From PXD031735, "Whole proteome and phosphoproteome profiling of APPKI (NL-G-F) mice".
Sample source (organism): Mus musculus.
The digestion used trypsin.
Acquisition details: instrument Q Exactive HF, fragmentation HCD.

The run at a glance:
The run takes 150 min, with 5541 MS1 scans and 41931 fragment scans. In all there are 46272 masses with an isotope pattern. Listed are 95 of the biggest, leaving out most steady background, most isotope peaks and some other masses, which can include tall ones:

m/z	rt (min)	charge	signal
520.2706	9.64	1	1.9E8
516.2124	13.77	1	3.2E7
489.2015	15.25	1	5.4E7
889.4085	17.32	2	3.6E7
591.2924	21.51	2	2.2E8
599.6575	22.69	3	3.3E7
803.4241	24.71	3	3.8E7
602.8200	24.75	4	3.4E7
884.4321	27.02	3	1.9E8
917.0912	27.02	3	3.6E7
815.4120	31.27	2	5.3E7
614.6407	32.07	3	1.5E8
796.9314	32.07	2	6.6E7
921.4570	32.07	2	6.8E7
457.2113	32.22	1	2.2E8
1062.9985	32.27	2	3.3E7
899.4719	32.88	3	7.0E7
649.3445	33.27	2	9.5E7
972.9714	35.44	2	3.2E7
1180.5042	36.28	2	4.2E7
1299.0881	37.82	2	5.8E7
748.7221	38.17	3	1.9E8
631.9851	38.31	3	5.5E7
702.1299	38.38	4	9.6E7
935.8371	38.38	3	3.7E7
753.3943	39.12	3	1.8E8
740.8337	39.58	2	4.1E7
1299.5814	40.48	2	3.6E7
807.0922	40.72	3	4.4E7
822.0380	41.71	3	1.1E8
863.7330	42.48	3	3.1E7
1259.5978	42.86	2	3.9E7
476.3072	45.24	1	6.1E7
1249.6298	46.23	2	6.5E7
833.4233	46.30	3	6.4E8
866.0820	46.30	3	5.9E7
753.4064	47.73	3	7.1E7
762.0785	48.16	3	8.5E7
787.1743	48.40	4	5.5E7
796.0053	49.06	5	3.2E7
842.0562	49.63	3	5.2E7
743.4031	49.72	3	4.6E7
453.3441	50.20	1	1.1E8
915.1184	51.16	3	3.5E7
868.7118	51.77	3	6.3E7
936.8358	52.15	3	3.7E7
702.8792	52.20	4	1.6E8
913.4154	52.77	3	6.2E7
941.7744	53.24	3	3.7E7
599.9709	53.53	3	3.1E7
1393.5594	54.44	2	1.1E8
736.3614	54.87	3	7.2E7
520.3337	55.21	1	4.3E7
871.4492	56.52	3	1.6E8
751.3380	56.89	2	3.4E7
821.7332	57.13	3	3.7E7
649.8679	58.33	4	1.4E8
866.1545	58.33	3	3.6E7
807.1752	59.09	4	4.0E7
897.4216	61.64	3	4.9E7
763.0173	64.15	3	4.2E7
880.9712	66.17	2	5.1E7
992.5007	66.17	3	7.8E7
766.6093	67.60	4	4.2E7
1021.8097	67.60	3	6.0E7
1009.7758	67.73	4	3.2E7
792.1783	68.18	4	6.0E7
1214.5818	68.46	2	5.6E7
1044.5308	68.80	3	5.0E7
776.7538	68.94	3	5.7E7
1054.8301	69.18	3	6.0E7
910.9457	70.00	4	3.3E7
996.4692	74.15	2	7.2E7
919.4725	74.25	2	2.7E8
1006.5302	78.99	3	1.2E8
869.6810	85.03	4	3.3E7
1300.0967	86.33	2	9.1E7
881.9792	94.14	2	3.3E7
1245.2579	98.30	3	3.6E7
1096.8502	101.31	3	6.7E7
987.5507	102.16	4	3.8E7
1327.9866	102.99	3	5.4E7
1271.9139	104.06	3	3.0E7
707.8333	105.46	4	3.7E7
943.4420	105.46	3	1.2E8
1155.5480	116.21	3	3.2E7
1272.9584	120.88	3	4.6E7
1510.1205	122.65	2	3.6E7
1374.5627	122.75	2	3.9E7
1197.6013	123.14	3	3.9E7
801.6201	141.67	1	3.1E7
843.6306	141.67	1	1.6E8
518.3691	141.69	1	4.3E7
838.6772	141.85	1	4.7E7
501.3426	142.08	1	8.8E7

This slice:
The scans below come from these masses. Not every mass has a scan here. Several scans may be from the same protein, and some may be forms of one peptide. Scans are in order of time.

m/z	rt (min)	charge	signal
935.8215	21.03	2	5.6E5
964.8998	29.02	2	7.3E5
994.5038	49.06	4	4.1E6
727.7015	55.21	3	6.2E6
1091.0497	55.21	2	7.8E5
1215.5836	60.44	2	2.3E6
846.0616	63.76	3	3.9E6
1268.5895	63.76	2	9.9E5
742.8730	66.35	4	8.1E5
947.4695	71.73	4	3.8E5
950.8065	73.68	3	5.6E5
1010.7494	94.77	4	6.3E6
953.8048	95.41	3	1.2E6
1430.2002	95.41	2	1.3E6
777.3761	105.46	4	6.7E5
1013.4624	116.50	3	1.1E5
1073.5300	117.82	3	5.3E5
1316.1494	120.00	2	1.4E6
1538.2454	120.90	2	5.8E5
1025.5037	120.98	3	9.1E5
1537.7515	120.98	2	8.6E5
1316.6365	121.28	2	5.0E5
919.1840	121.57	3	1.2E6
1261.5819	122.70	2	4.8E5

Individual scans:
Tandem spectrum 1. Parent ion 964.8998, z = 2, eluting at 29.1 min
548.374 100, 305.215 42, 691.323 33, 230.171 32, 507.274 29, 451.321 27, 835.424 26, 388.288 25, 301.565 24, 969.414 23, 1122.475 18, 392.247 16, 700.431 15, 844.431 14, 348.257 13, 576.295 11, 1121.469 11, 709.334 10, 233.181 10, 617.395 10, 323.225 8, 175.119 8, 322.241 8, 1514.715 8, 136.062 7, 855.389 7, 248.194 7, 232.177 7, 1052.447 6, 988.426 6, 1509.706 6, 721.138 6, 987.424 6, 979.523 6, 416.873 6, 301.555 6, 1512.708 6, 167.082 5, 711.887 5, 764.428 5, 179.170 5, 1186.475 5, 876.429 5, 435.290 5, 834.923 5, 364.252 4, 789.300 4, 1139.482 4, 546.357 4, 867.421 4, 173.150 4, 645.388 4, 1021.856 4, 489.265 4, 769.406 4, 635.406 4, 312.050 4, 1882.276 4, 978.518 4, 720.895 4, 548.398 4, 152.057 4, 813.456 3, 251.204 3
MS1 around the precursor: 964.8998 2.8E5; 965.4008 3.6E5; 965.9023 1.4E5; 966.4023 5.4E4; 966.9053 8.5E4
Hits:
1) [TMTpro]-SDS[Phospho]DYDM[Oxidation]S[Phospho]PK[TMTpro] | secure
Protein: 3',5'-cyclic-AMP phosphodiesterase 4A (Pde4a, O89084)
Assigned peaks: y2 = 548.374, intact tag = 305.215, b4-H3PO4 = 691.323, b2 = 507.274, y1 = 451.321, b6-H3PO4 = 969.414, b1 = 392.247, b3-H3PO4 = 576.295, y3-H3PO4 = 617.395, y4-H3PO4 = 764.428, a1 = 364.252, b4 = 789.300, b2-H2O = 489.265

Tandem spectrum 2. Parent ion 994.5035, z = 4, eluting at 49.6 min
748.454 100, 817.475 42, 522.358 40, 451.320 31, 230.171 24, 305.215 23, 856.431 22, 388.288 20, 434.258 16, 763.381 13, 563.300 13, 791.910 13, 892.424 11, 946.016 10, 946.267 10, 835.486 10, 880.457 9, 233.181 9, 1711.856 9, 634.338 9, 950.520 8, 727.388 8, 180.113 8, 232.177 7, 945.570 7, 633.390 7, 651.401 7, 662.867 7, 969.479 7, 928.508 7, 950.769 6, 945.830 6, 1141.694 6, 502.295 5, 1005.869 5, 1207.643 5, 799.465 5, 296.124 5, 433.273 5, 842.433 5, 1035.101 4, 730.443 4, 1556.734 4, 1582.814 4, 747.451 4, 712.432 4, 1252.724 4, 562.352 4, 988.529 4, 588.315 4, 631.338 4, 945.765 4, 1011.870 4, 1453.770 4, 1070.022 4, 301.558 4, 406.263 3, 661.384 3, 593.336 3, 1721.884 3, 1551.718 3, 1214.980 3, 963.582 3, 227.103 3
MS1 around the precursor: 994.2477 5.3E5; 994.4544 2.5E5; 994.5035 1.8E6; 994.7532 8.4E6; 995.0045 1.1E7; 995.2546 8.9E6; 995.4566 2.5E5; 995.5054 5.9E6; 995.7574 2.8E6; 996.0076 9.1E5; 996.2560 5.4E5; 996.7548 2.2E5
Hits: no confident match

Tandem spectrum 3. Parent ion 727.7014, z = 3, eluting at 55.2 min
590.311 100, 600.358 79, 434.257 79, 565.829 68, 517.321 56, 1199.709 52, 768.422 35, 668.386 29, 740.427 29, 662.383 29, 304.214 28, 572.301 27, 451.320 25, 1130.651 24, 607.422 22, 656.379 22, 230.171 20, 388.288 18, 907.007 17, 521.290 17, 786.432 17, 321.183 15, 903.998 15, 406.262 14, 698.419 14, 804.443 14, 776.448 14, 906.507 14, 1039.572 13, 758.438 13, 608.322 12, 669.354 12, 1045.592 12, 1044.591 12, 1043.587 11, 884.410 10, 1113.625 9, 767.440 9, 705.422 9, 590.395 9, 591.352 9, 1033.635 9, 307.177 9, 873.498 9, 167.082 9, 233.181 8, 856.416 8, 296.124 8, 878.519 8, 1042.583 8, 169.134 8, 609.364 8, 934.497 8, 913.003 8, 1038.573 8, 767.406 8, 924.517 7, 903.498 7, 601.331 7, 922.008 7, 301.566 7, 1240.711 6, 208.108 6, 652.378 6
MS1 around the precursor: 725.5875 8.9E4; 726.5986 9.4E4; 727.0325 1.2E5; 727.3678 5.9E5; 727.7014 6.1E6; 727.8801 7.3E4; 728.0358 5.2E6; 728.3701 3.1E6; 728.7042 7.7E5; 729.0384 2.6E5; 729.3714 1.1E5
Hits:
1) [TMTpro]-ESS[Phospho]PVPS[Phospho]PTLDRK[TMTpro] | secure
Protein: Spectrin beta chain, non-erythrocytic 1 (Sptbn1, Q62261)
Assigned peaks: b3-H3PO4 = 590.311, y8-H3PO4^2 = 600.358, b1 = 434.257, y6^2 = 517.321, y8-H3PO4 = 1199.709, y2^2 = 304.214, y1 = 451.320, y2 = 607.422, b2 = 521.290, b5-H3PO4 = 786.432, a1 = 406.262, y10-H3PO4^2 = 698.419, b5 = 884.410, y3-NH3 = 705.422, y2-NH3 = 590.395, y6 = 1033.635, a5 = 856.416

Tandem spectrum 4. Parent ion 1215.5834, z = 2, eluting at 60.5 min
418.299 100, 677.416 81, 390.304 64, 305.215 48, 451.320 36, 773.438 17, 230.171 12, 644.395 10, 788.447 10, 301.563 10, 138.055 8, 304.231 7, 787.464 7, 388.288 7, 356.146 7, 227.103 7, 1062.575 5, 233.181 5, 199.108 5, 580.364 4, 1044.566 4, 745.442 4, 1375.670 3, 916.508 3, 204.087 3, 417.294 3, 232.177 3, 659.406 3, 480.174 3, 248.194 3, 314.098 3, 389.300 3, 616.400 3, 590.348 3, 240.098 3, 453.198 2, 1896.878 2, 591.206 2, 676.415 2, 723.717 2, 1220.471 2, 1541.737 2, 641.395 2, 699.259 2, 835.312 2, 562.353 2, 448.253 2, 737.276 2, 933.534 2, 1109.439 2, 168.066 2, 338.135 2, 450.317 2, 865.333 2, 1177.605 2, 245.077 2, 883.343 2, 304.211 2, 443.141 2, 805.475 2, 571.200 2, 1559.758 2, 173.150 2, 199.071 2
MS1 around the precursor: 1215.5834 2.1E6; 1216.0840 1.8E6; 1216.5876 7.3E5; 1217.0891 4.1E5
Hits:
1) [TMTpro]-LPEEPSS[Phospho]EDEQQPEK[TMTpro] | favoured
2) [TMTpro]-LPEEPS[Phospho]SEDEQQPEK[TMTpro] | outside chance
The doubt is over which residue is modified.
Protein: Intersectin-1 (Itsn1, Q9Z0R4)
Assigned peaks, taking the likeliest candidate: b1 = 418.299, y3 = 677.416, a1 = 390.304, intact tag = 305.215, y1 = 451.320, b4 = 773.438, b3 = 644.395, y4-NH3 = 788.447, y4-H2O = 787.464, internal-PEE = 356.146, internal-PE = 227.103, y6 = 1062.575, internal-PE-CO = 199.108, y2 = 580.364, y6-H2O = 1044.566, a4 = 745.442, y9-H3PO4 = 1375.670, y5-NH3 = 916.508, y3-H2O = 659.406, a3 = 616.400, internal-PEEP = 453.198, y2-H2O = 562.353, y5 = 933.534, internal-PEE-H2O = 338.135, y7 = 1177.605, internal-ED = 245.077, y4 = 805.475, y11-H3PO4 = 1559.758

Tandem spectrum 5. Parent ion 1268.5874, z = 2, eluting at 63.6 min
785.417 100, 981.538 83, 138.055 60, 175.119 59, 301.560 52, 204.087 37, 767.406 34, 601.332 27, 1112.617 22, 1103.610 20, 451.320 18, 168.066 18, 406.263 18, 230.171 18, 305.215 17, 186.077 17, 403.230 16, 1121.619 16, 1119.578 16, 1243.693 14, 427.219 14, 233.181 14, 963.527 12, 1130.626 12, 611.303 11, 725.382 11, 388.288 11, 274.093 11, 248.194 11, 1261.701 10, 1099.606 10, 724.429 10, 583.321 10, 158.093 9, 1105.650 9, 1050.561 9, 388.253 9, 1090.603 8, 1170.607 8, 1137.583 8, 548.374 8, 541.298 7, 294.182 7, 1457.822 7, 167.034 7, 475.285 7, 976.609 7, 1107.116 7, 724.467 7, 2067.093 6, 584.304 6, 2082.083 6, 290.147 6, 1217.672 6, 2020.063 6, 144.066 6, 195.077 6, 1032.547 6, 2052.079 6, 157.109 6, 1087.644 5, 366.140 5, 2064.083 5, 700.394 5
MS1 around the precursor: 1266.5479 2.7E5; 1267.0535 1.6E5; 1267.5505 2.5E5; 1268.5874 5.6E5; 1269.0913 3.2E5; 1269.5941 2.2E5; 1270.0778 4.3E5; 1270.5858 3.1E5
Hits:
1) [TMTpro]-TS[Phospho]S[Phospho]K[TMTpro]ESS[Phospho]PVPSPTLDR | favoured
2) [TMTpro]-TS[Phospho]SK[TMTpro]ES[Phospho]S[Phospho]PVPSPTLDR | outside chance
3) [TMTpro]-TSS[Phospho]K[TMTpro]ES[Phospho]S[Phospho]PVPSPTLDR | outside chance
The doubt is over which residue is modified.
Protein: Spectrin beta chain, non-erythrocytic 1 (Sptbn1, Q62261)
Assigned peaks, taking the likeliest candidate: y7 = 785.417, y9 = 981.538, y1 = 175.119, y7-H2O = 767.406, y5 = 601.332, b1 = 406.263, intact tag = 305.215, y3 = 403.230, internal-PTLD = 427.219, y9-H2O = 963.527, internal-PSPTLD = 611.303, y5-H2O = 583.321, y1-NH3 = 158.093, y10-H3PO4 = 1050.561, y11-H3PO4 = 1137.583, internal-PVP = 294.182, b2-H3PO4 = 475.285, y5-NH3 = 584.304, y2 = 290.147, y1-H2O = 157.109

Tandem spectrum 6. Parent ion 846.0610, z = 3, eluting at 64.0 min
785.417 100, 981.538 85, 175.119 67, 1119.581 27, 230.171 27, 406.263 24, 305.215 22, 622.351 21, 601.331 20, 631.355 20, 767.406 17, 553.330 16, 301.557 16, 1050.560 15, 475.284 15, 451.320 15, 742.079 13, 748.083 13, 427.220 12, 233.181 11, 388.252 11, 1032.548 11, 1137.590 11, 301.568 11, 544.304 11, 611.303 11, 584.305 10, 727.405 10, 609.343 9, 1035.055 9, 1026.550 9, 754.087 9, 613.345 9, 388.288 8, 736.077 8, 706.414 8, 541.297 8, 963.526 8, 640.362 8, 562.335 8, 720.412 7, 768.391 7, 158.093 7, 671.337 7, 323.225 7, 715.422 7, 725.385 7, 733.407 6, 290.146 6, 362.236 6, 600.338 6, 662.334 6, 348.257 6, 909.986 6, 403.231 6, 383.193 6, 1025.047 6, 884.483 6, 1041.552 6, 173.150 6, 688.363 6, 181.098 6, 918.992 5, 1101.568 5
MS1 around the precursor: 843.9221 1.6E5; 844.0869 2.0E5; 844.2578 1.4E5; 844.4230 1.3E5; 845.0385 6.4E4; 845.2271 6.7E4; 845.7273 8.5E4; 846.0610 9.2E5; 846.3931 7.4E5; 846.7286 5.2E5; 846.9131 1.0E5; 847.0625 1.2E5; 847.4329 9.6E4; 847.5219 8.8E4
Hits:
1) [TMTpro]-TS[Phospho]SK[TMTpro]ES[Phospho]S[Phospho]PVPSPTLDR | uncertain
2) [TMTpro]-TS[Phospho]S[Phospho]K[TMTpro]ESS[Phospho]PVPSPTLDR | outside chance
3) [TMTpro]-TSS[Phospho]K[TMTpro]ES[Phospho]S[Phospho]PVPSPTLDR | outside chance
The doubt is over which residue is modified.
Protein: Spectrin beta chain, non-erythrocytic 1 (Sptbn1, Q62261)
Assigned peaks, taking the likeliest candidate: y7 = 785.417, y9 = 981.538, y1 = 175.119, b1 = 406.263, intact tag = 305.215, y5 = 601.331, y7-H2O = 767.406, y10-H3PO4 = 1050.560, b2-H3PO4 = 475.284, internal-PTLD = 427.220, internal-PSPTLD = 611.303, y5-NH3 = 584.305, y9-H2O = 963.526, b5-H3PO4^2 = 562.335, y7-NH3 = 768.391, y1-NH3 = 158.093, y6-NH3 = 671.337, y2 = 290.146, y3 = 403.231, internal-PSPT = 383.193, y8 = 884.483, y6 = 688.363

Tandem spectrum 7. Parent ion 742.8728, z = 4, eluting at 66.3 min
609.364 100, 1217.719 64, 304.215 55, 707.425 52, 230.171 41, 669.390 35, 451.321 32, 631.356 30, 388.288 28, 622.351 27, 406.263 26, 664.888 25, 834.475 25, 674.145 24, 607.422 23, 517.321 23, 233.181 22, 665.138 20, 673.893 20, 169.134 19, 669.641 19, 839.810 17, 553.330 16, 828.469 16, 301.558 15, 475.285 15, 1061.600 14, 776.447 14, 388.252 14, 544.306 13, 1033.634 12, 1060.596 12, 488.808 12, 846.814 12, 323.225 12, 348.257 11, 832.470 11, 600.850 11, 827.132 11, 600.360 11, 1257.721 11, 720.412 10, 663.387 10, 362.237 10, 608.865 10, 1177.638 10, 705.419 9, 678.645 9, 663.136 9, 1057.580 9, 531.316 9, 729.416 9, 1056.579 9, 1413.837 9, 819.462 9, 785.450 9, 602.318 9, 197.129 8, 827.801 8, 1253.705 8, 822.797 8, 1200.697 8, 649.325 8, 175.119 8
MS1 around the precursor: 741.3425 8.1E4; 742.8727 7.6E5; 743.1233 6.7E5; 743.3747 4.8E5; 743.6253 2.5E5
Against scan 3, this peptide measures about 787.38 Da heavier. Shared peaks include scan 3's y1, y2, y2^2, y6 and y6^2.
Hits:
1) [TMTpro]-TS[Phospho]S[Phospho]K[TMTpro]ESS[Phospho]PVPSPTLDRK[TMTpro] | favoured
2) [TMTpro]-T[Phospho]SS[Phospho]K[TMTpro]ESS[Phospho]PVPSPTLDRK[TMTpro] | outside chance
3) [TMTpro]-TS[Phospho]S[Phospho]K[TMTpro]ES[Phospho]SPVPSPTLDRK[TMTpro] | outside chance
The doubt is over which residue is modified.
Protein: Spectrin beta chain, non-erythrocytic 1 (Sptbn1, Q62261)
Assigned peaks, taking the likeliest candidate: y8^2 = 609.364, y8 = 1217.719, y2^2 = 304.215, y10^2 = 707.425, y1 = 451.321, b1 = 406.263, y2 = 607.422, y6^2 = 517.321, b2-H3PO4 = 475.285, y6 = 1033.634, y8-NH3^2 = 600.850, y8-H2O^2 = 600.360, y3-NH3 = 705.419, y10 = 1413.837, y12-H3PO4^2 = 785.450, b5-H3PO4^2 = 602.318, y8-NH3 = 1200.697

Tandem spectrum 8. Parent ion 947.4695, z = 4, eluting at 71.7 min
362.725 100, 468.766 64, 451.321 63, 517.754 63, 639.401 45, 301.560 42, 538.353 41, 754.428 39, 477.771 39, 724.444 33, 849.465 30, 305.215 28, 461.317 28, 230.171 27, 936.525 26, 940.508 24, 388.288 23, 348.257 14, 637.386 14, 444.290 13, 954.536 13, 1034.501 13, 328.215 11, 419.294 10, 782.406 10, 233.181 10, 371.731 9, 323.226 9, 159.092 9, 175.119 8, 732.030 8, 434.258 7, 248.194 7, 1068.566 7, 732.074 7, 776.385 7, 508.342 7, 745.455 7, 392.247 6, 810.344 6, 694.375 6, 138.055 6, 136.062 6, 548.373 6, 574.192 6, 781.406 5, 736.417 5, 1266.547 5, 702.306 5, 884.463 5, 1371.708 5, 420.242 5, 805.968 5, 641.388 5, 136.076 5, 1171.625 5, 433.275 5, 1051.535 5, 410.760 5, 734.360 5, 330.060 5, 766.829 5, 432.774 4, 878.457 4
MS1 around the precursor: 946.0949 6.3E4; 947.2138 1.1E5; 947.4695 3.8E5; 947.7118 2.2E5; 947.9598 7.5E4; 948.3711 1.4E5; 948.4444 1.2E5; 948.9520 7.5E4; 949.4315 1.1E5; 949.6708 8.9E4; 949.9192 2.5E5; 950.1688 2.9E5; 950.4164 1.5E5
Hits:
1) [TMTpro]-RPPS[Phospho]PDPNTK[TMTpro]VS[Phospho]EEAESQQWDTSK[TMTpro] with an M+1 precursor | uncertain
2) [TMTpro]-RPPS[Phospho]PDPNT[Phospho]K[TMTpro]VSEEAESQQWDTSK[TMTpro] with an M+1 precursor | outside chance
3) [TMTpro]-RPPS[Phospho]PDPNTK[TMTpro]VSEEAES[Phospho]QQWDTSK[TMTpro] with an M+1 precursor | outside chance
The doubt is over which residue is modified.
Protein: Spectrin beta chain, non-erythrocytic 1 (Sptbn1, Q62261)
Assigned peaks, taking the likeliest candidate: b4-H3PO4^2 = 362.725, b6-H3PO4^2 = 468.766, y1 = 451.321, b6^2 = 517.754, y3 = 639.401, y2 = 538.353, y4 = 754.428, b4-H3PO4 = 724.444, intact tag = 305.215, b1 = 461.317, b6-H3PO4 = 936.525, y5 = 940.508, b6 = 1034.501, b3^2 = 328.215, Imm-W = 159.092, y6 = 1068.566, internal-PNTK[TMTpro] = 745.455, internal-PPS[Phospho]PD = 574.192, y4-H2O = 736.417, y6-NH3 = 1051.535

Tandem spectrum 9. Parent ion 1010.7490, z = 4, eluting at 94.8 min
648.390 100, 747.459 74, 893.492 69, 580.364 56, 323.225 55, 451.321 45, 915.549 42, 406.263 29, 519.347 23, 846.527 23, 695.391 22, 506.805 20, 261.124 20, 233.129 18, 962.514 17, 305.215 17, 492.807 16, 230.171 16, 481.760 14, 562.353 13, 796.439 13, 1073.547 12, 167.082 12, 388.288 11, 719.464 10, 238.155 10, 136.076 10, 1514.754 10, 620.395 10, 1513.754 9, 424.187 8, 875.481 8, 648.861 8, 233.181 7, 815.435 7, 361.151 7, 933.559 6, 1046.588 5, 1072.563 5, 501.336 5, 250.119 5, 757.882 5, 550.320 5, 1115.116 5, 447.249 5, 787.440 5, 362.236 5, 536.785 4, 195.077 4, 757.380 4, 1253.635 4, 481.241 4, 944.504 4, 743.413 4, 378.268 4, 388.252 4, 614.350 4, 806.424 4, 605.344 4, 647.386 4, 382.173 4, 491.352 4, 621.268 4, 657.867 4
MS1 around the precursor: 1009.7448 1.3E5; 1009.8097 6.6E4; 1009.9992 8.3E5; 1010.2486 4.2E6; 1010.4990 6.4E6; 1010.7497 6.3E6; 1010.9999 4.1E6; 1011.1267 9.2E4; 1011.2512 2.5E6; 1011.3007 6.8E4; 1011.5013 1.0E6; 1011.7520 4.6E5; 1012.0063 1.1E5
Hits:
1) [+304.2071]-TLEELDWC[+58.0055]LEQLETMQTYRSVSEM[+15.9949]ASHK[+304.2071] | uncertain
Protein: 3',5'-cyclic-AMP phosphodiesterase 4A (Pde4a, O89084), if the peptide is right
Assigned peaks: b3 = 648.390, y5 = 893.492, y1 = 451.321, b1 = 406.263, b2 = 519.347, intact tag = 305.215, Imm-Y = 136.076, a3 = 620.395, y5-H2O = 875.481, b2-H2O = 501.336, y5^2 = 447.249, a1 = 378.268, a2 = 491.352

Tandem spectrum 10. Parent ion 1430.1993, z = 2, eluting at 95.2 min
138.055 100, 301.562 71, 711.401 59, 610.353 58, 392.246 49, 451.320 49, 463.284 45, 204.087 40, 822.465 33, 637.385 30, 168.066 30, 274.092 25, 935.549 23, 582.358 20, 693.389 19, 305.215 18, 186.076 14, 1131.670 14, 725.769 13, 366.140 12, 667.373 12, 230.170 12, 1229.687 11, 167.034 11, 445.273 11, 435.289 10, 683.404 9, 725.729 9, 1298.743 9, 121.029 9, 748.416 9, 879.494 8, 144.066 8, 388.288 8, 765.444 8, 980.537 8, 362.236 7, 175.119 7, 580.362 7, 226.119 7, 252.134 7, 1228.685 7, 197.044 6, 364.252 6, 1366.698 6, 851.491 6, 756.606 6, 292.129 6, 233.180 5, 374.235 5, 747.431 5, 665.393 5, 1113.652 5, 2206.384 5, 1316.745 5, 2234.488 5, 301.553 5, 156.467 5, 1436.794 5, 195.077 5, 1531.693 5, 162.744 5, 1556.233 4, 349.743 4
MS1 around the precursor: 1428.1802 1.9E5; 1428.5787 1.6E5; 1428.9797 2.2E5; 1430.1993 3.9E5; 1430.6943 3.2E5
Hits:
1) [TMTpro]-SAFTPATATGSS[Phospho]PS[Phospho]PVLGQGEK[TMTpro] with an M+1 precursor | uncertain
2) [TMTpro]-SAFTPATAT[Phospho]GSSPS[Phospho]PVLGQGEK[TMTpro] with an M+1 precursor | outside chance
3) [TMTpro]-SAFTPATATGS[Phospho]SPS[Phospho]PVLGQGEK[TMTpro] with an M+1 precursor | outside chance
4) [TMTpro]-SAFTPATAT[Phospho]GSS[Phospho]PSPVLGQGEK[TMTpro] with an M+1 precursor | outside chance
The doubt is over which residue is modified.
Protein: Intersectin-1 (Itsn1, Q9Z0R4)
Assigned peaks, taking the likeliest candidate: b4 = 711.401, b3 = 610.353, b1 = 392.246, y1 = 451.320, b2 = 463.284, y5 = 822.465, y3 = 637.385, y6 = 935.549, a3 = 582.358, b4-H2O = 693.389, intact tag = 305.215, y8 = 1131.670, b2-H2O = 445.273, a2 = 435.289, a4 = 683.404, y4-NH3 = 748.416, b6 = 879.494, y4 = 765.444, b7 = 980.537, y2 = 580.362, a1 = 364.252, a6 = 851.491, y4-H2O = 747.431, y8-H2O = 1113.652

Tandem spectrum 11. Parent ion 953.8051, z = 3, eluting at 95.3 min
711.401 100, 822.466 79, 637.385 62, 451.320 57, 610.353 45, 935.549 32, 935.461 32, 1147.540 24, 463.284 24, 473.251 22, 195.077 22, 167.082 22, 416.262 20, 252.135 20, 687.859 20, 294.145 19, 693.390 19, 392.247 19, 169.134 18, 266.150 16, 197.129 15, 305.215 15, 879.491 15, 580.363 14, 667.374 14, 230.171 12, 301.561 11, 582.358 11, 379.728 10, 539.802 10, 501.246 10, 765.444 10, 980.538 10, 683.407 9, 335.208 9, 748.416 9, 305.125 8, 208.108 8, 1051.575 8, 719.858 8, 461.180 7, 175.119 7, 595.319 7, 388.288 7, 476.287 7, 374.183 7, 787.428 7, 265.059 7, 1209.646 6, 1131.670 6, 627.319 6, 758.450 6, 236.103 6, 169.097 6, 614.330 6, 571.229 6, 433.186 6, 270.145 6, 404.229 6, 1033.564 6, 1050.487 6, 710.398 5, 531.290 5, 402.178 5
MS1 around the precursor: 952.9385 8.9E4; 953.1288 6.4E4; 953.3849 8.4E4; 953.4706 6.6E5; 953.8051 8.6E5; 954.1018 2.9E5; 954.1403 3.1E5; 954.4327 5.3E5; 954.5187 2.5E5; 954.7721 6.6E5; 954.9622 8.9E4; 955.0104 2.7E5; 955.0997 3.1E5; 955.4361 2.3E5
Hits:
1) [TMTpro]-SAFTPATATGSS[Phospho]PS[Phospho]PVLGQGEK[TMTpro] with an M+1 precursor | uncertain
2) [TMTpro]-SAFTPATATGS[Phospho]S[Phospho]PSPVLGQGEK[TMTpro] with an M+1 precursor | outside chance
3) [TMTpro]-SAFTPATATGS[Phospho]SPS[Phospho]PVLGQGEK[TMTpro] with an M+1 precursor | outside chance
The doubt is over which residue is modified.
Protein: Intersectin-1 (Itsn1, Q9Z0R4)
Assigned peaks, taking the likeliest candidate: b4 = 711.401, y5 = 822.466, y3 = 637.385, y1 = 451.320, b3 = 610.353, y6 = 935.549, b2 = 463.284, internal-TPA-H2O = 252.135, b4-H2O = 693.390, b1 = 392.247, internal-PV-CO = 169.134, internal-PV = 197.129, intact tag = 305.215, b6 = 879.491, y2 = 580.363, a3 = 582.358, y4 = 765.444, b7 = 980.538, a4 = 683.407, y4-NH3 = 748.416, b8 = 1051.575, internal-PS[Phospho]PV = 461.180, internal-S[Phospho]P = 265.059, b10 = 1209.646, y8 = 1131.670, internal-PA = 169.097, internal-TPA = 270.145, b8-H2O = 1033.564

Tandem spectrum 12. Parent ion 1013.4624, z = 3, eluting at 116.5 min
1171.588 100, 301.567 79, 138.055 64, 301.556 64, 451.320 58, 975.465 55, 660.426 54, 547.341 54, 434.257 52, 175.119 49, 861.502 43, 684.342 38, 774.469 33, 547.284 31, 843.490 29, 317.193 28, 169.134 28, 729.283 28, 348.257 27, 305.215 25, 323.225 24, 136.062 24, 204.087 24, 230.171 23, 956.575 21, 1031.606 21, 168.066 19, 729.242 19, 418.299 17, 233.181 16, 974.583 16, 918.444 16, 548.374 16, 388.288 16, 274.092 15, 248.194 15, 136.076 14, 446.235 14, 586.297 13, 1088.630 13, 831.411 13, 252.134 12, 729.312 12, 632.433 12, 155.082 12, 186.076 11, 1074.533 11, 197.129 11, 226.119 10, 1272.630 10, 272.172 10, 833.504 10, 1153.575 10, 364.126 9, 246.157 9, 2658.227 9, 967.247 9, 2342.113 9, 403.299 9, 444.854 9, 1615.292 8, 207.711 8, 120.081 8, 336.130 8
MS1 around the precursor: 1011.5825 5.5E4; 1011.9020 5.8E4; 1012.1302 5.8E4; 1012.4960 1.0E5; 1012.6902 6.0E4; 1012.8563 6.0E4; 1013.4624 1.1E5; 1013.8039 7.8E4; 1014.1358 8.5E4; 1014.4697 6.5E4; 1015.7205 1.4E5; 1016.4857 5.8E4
Hits:
1) [TMTpro]-ELLNSLGGES[Phospho]S[Phospho]GGTTPVGSFHTEAAR | outside chance
2) [TMTpro]-ELLNSLGGES[Phospho]SGGT[Phospho]TPVGSFHTEAAR | outside chance
3) [TMTpro]-ELLNSLGGESS[Phospho]GGT[Phospho]TPVGSFHTEAAR | outside chance
4) [TMTpro]-ELLNSLGGES[Phospho]SGGTT[Phospho]PVGSFHTEAAR | outside chance
The doubt is over which residue is modified.
Protein: Rho guanine nucleotide exchange factor 11 (Arhgef11, Q68FM7), if the peptide is right
Assigned peaks, taking the likeliest candidate: y11 = 1171.588, y9 = 975.465, b3 = 660.426, b2 = 547.341, b1 = 434.257, y1 = 175.119, b5 = 861.502, y6 = 684.342, b4 = 774.469, y5 = 547.284, b5-H2O = 843.490, y3 = 317.193, internal-PV-CO = 169.134, intact tag = 305.215, b6-H2O = 956.575, b7 = 1031.606, b6 = 974.583, y8 = 918.444, y4 = 446.235, y11^2 = 586.297, b8 = 1088.630, y7 = 831.411, a3 = 632.433, y10 = 1074.533, internal-PV = 197.129, y12 = 1272.630, a5 = 833.504, y11-H2O = 1153.575, y2 = 246.157, Imm-F = 120.081

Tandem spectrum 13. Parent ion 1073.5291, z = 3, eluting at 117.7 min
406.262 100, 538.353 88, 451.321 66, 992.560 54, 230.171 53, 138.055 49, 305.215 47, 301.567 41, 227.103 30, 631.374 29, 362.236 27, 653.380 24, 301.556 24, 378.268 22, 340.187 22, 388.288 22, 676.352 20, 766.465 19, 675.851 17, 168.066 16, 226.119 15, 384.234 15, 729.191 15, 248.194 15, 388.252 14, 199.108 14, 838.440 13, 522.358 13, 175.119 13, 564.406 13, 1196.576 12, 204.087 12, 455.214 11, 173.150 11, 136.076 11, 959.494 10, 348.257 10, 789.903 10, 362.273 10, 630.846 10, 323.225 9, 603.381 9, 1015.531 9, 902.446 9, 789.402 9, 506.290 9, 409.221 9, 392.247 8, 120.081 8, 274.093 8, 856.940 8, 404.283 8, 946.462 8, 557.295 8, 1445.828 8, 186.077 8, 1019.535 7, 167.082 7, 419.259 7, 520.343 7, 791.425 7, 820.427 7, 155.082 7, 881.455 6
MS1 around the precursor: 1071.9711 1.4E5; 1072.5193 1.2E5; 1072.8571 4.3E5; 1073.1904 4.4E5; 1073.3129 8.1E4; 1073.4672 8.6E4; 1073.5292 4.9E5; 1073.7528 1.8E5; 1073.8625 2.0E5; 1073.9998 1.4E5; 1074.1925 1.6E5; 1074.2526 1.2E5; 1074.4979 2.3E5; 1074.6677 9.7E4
Hits:
1) [+304.2071]-TPQPC[+58.0055]S[+79.9663]RPAS[+79.9663]PEPELLPELDSK[+304.2071] with an M+1 precursor | probable
Protein: Kinesin-like protein KIF1A (Kif1a, P33173)
Assigned peaks: b1 = 406.262, y2 = 538.353, y1 = 451.321, y6 = 992.560, intact tag = 305.215, b3 = 631.374, y3 = 653.380, a1 = 378.268, internal-PEL = 340.187, y4 = 766.465, y18-H3PO4^2 = 1196.576, internal-PELD = 455.214, a3 = 603.381, y14-NH3^2 = 946.462, y2-H2O = 520.343

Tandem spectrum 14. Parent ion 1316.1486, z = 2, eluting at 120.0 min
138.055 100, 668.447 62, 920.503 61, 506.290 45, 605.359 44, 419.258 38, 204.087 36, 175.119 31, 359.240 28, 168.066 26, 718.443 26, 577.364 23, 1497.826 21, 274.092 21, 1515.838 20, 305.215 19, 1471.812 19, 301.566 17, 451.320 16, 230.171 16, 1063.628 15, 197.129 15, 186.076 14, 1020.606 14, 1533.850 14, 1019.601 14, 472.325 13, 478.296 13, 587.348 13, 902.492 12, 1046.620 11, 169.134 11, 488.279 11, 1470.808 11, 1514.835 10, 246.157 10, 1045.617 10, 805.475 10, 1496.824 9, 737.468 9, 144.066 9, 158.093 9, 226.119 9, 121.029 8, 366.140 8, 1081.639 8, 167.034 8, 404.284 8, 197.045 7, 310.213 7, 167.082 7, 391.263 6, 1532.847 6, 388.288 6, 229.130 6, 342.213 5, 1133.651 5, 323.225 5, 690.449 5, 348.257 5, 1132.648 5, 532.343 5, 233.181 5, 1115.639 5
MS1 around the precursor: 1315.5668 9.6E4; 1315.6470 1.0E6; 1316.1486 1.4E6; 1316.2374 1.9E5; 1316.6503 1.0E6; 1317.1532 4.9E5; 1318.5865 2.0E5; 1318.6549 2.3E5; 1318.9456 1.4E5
Hits:
1) [TMTpro]-NSVLSDPGLDS[Phospho]PQTS[Phospho]PVILAR with an M+1 precursor | probable
Protein: Rho guanine nucleotide exchange factor 11 (Arhgef11, Q68FM7)
Assigned peaks: y6 = 668.447, b6 = 920.503, b2 = 506.290, b3 = 605.359, b1 = 419.258, y1 = 175.119, y3 = 359.240, b4 = 718.443, a3 = 577.364, intact tag = 305.215, y10-H3PO4 = 1063.628, internal-PV = 197.129, y4 = 472.325, a2 = 478.296, b3-H2O = 587.348, b6-H2O = 902.492, internal-PV-CO = 169.134, b2-H2O = 488.279, y2 = 246.157, b5 = 805.475, y7-H3PO4 = 737.468, y1-NH3 = 158.093, internal-PQ = 226.119, internal-PVI = 310.213, a1 = 391.263, y2-NH3 = 229.130, y3-NH3 = 342.213, a4 = 690.449

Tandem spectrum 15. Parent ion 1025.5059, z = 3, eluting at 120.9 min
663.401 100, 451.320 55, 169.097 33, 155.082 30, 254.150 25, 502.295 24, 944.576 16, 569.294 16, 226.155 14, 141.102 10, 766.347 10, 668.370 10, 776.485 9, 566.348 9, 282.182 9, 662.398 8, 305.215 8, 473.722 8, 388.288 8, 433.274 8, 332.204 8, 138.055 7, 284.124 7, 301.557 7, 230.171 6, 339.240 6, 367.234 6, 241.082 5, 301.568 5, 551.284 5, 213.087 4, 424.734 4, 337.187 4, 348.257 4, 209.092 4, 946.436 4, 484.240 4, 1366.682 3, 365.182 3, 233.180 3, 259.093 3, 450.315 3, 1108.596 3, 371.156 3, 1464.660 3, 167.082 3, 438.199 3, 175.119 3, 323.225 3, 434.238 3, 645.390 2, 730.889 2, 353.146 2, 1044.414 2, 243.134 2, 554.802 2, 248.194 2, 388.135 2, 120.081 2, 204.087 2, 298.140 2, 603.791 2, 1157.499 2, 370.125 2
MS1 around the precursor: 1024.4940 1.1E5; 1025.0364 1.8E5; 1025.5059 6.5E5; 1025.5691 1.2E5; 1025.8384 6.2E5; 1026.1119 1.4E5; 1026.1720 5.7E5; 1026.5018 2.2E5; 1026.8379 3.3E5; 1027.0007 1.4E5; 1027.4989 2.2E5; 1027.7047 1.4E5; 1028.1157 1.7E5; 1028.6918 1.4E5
Hits:
1) [TMTpro]-QS[Phospho]PS[Phospho]PTLEEEPGVLSDPALPDK[TMTpro] | probable
Protein: 3',5'-cyclic-AMP phosphodiesterase 4A (Pde4a, O89084)
Assigned peaks: y3 = 663.401, y1 = 451.320, internal-PA = 169.097, internal-PG = 155.082, internal-PGV = 254.150, b2-H3PO4 = 502.295, y6 = 944.576, internal-PGVLSD = 569.294, internal-PA-CO = 141.102, b4-H3PO4 = 766.347, y4 = 776.485, y2 = 566.348, internal-PAL = 282.182, intact tag = 305.215, b1 = 433.274, y3^2 = 332.204, internal-EPG = 284.124, internal-PGVL = 367.234, internal-EE-H2O = 241.082, internal-DP = 213.087, internal-EE = 259.093, internal-SDPA = 371.156, b10-H3PO4 = 1464.660, y3-H2O = 645.390, b6-H2O = 1044.414, internal-LE = 243.134, internal-EEE = 388.135, b7-H2O = 1157.499, internal-EEE-H2O = 370.125

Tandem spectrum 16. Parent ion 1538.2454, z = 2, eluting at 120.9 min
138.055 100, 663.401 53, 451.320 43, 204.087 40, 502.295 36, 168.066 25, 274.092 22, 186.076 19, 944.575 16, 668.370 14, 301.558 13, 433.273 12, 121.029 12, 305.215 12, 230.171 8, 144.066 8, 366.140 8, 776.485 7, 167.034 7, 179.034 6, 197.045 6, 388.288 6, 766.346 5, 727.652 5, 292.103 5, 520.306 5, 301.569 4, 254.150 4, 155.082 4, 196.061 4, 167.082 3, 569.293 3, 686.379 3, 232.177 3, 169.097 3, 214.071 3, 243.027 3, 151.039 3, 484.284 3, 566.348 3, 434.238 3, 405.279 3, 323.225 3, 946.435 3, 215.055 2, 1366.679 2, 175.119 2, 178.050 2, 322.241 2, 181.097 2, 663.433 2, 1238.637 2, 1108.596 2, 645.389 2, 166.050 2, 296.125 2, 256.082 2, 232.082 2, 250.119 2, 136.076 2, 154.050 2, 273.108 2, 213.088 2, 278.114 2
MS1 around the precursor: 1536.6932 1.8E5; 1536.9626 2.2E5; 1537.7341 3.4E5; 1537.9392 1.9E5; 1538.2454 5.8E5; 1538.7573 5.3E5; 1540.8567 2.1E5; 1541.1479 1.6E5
Hits:
1) [TMTpro]-QS[Phospho]PSPTLEEEPGVLS[Phospho]DPALPDK[TMTpro] with an M+1 precursor | uncertain
2) [TMTpro]-QSPS[Phospho]PTLEEEPGVLS[Phospho]DPALPDK[TMTpro] with an M+1 precursor | outside chance
The doubt is over which residue is modified.
Protein: 3',5'-cyclic-AMP phosphodiesterase 4A (Pde4a, O89084)
Assigned peaks, taking the likeliest candidate: y3 = 663.401, y1 = 451.320, b2-H3PO4 = 502.295, y6 = 944.575, b1 = 433.273, intact tag = 305.215, y4 = 776.485, b4-H2O = 766.346, internal-PGV = 254.150, b4-H3PO4 = 686.379, y2 = 566.348, a1 = 405.279, y3-H2O = 645.389

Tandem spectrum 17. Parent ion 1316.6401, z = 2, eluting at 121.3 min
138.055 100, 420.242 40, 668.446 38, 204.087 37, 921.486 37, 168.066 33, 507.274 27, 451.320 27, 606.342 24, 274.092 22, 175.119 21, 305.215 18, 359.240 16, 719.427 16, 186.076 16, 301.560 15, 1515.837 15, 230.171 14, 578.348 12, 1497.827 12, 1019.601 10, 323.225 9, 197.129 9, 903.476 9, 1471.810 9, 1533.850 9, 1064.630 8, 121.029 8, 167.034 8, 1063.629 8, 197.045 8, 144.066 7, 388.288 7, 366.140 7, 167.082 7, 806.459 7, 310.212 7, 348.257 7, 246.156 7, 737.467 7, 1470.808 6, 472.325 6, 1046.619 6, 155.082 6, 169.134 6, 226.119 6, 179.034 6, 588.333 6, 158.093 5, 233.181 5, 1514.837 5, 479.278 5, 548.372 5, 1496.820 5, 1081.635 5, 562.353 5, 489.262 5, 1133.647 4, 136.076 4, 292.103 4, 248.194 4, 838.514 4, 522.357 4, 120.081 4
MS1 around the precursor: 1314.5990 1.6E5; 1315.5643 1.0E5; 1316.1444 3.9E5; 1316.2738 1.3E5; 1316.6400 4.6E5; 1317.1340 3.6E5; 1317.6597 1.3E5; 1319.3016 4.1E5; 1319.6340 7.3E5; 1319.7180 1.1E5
Hits:
1) [TMTpro]-N[Deamidated]S[Phospho]VLS[Phospho]DPGLDSPQTSPVILAR with an M+1 precursor | favoured
Protein: Rho guanine nucleotide exchange factor 11 (Arhgef11, Q68FM7), if the peptide is right
Assigned peaks: b1 = 420.242, y6 = 668.446, y1 = 175.119, intact tag = 305.215, y3 = 359.240, y10-H2O iso1 = 1064.630, y10-H2O = 1063.629, internal-PVI = 310.212, y2 = 246.156, y7-H2O = 737.467, y4 = 472.325, b3-H3PO4 = 588.333, y1-NH3 = 158.093, y10 = 1081.635, b2-H3PO4 = 489.262, y8-H2O = 838.514

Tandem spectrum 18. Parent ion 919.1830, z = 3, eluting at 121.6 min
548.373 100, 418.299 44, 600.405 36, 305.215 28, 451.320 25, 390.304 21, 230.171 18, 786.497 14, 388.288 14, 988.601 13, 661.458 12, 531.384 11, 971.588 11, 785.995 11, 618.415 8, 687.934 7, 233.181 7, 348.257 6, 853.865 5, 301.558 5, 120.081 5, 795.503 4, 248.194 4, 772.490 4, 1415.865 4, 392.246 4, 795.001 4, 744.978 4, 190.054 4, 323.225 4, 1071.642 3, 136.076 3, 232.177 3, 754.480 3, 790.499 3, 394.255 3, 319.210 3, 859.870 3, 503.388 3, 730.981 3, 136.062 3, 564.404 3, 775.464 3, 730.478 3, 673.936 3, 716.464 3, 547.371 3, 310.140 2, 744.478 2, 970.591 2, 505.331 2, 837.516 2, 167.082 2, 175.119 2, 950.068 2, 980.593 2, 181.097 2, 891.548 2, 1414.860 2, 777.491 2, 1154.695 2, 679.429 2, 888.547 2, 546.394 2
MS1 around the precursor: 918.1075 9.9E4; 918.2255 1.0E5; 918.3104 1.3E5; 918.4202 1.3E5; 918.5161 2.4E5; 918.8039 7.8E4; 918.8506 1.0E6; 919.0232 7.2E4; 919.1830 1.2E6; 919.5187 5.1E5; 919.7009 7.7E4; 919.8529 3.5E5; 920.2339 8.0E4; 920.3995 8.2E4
Hits:
1) [TMTpro]-LLS[Phospho]PGTSK[TMTpro]IT[Phospho]PTELPK[TMTpro] with an M+1 precursor | uncertain
2) [TMTpro]-LLSPGTS[Phospho]K[TMTpro]IT[Phospho]PTELPK[TMTpro] with an M+1 precursor | uncertain
3) [TMTpro]-LLSPGT[Phospho]SK[TMTpro]IT[Phospho]PTELPK[TMTpro] with an M+1 precursor | outside chance
The doubt is over which residue is modified.
Protein: Intersectin-1 (Itsn1, Q9Z0R4)
Assigned peaks, taking the likeliest candidate: y2 = 548.373, b1 = 418.299, b3-H3PO4 = 600.405, intact tag = 305.215, y1 = 451.320, a1 = 390.304, y6 = 988.601, y3 = 661.458, b2 = 531.384, y6-H2O iso1 = 971.588, b8-H3PO4^2 = 687.934, y4-H2O = 772.490, b9-H3PO4^2 iso1 = 744.978, y7-H3PO4 = 1071.642, b5-H3PO4 = 754.480, y4 = 790.499, a2 = 503.388, internal-PGTSK[TMTpro] = 775.464, b9-H3PO4^2 = 744.478, y6-H2O = 970.591, y5 = 891.548, internal-PGTSK[TMTpro]I = 888.547, internal-K[TMTpro]I = 546.394

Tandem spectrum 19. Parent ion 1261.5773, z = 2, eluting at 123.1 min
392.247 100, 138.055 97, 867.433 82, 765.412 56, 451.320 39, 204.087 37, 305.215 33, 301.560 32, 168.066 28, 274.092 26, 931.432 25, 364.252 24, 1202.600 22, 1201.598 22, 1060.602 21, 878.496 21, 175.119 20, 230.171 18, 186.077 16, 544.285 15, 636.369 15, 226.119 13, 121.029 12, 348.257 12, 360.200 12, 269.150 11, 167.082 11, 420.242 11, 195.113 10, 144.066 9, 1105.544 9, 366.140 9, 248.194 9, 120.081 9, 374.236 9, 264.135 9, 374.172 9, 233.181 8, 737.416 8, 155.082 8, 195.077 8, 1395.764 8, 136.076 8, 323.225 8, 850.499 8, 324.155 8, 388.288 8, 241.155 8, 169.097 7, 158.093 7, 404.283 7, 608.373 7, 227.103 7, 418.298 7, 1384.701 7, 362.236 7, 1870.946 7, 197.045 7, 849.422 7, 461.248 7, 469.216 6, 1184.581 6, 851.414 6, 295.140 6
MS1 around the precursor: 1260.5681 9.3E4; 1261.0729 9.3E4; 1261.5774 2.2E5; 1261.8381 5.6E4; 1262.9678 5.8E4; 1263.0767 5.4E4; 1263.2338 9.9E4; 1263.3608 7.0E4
Hits: none found

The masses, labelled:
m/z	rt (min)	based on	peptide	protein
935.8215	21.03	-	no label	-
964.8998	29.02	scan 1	[TMTpro]-SDS[Phospho]DYDM[Oxidation]S[Phospho]PK[TMTpro]	Pde4a
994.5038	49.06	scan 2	no label	-
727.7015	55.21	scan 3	[TMTpro]-ESS[Phospho]PVPS[Phospho]PTLDRK[TMTpro]	Sptbn1
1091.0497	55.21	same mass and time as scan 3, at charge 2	[TMTpro]-ESS[Phospho]PVPS[Phospho]PTLDRK[TMTpro]	Sptbn1
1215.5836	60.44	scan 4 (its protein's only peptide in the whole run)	[TMTpro]-LPEEPSS[Phospho]EDEQQPEK[TMTpro] (site uncertain)	Itsn1 (rests on one peptide)
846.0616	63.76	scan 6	[TMTpro]-TS[Phospho]SK[TMTpro]ES[Phospho]S[Phospho]PVPSPTLDR (site uncertain)	Sptbn1
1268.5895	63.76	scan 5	[TMTpro]-TS[Phospho]S[Phospho]K[TMTpro]ESS[Phospho]PVPSPTLDR (site uncertain)	Sptbn1
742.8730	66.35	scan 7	[TMTpro]-TS[Phospho]S[Phospho]K[TMTpro]ESS[Phospho]PVPSPTLDRK[TMTpro] (site uncertain)	Sptbn1
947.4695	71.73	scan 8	[TMTpro]-RPPS[Phospho]PDPNTK[TMTpro]VS[Phospho]EEAESQQWDTSK[TMTpro] with an M+1 precursor (site uncertain)	Sptbn1
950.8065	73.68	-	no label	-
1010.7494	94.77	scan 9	[+304.2071]-TLEELDWC[+58.0055]LEQLETMQTYRSVSEM[+15.9949]ASHK[+304.2071] (uncertain)	Pde4a, if the peptide is right
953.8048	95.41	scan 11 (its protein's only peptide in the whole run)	[TMTpro]-SAFTPATATGSS[Phospho]PS[Phospho]PVLGQGEK[TMTpro] with an M+1 precursor (site uncertain)	Itsn1 (rests on one peptide)
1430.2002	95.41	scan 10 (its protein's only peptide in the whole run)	[TMTpro]-SAFTPATATGSS[Phospho]PS[Phospho]PVLGQGEK[TMTpro] with an M+1 precursor (site uncertain)	Itsn1 (rests on one peptide)
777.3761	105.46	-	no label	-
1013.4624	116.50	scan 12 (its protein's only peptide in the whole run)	[TMTpro]-ELLNSLGGES[Phospho]S[Phospho]GGTTPVGSFHTEAAR (only a guess)	Arhgef11, if the peptide is right (rests on one peptide)
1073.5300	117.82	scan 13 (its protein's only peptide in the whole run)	[+304.2071]-TPQPC[+58.0055]S[+79.9663]RPAS[+79.9663]PEPELLPELDSK[+304.2071] with an M+1 precursor	Kif1a (rests on one peptide)
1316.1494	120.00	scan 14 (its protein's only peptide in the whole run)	[TMTpro]-NSVLSDPGLDS[Phospho]PQTS[Phospho]PVILAR with an M+1 precursor	Arhgef11 (rests on one peptide)
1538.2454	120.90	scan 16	[TMTpro]-QS[Phospho]PSPTLEEEPGVLS[Phospho]DPALPDK[TMTpro] with an M+1 precursor (site uncertain)	Pde4a
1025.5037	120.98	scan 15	[TMTpro]-QS[Phospho]PS[Phospho]PTLEEEPGVLSDPALPDK[TMTpro]	Pde4a
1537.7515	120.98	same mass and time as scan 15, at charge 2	[TMTpro]-QS[Phospho]PS[Phospho]PTLEEEPGVLSDPALPDK[TMTpro]	Pde4a
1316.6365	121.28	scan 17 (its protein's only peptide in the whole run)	[TMTpro]-N[Deamidated]S[Phospho]VLS[Phospho]DPGLDSPQTSPVILAR with an M+1 precursor (uncertain)	Arhgef11, if the peptide is right (rests on one peptide)
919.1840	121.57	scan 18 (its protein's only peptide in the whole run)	[TMTpro]-LLS[Phospho]PGTSK[TMTpro]IT[Phospho]PTELPK[TMTpro] with an M+1 precursor (site uncertain)	Itsn1 (rests on one peptide)
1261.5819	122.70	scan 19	no label	-

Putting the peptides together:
- Scans 1, 15 and 16: 2 peptides of 3',5'-cyclic-AMP phosphodiesterase 4A (Pde4a, O89084). These scans cover residues 145-154 and 671-692 of its 844 residues. Scan 9 may belong here too.
- Scans 3, 5, 6, 7 and 8: 4 peptides of Spectrin beta chain, non-erythrocytic 1 (Sptbn1, Q62261). These scans cover residues 2099-2122 and 2158-2174 of its 2363 residues.
- Scans 4, 10, 11 and 18: 3 peptides of Intersectin-1 (Itsn1, Q9Z0R4). These scans cover residues 329-343, 884-905 and 1128-1143 of its 1714 residues.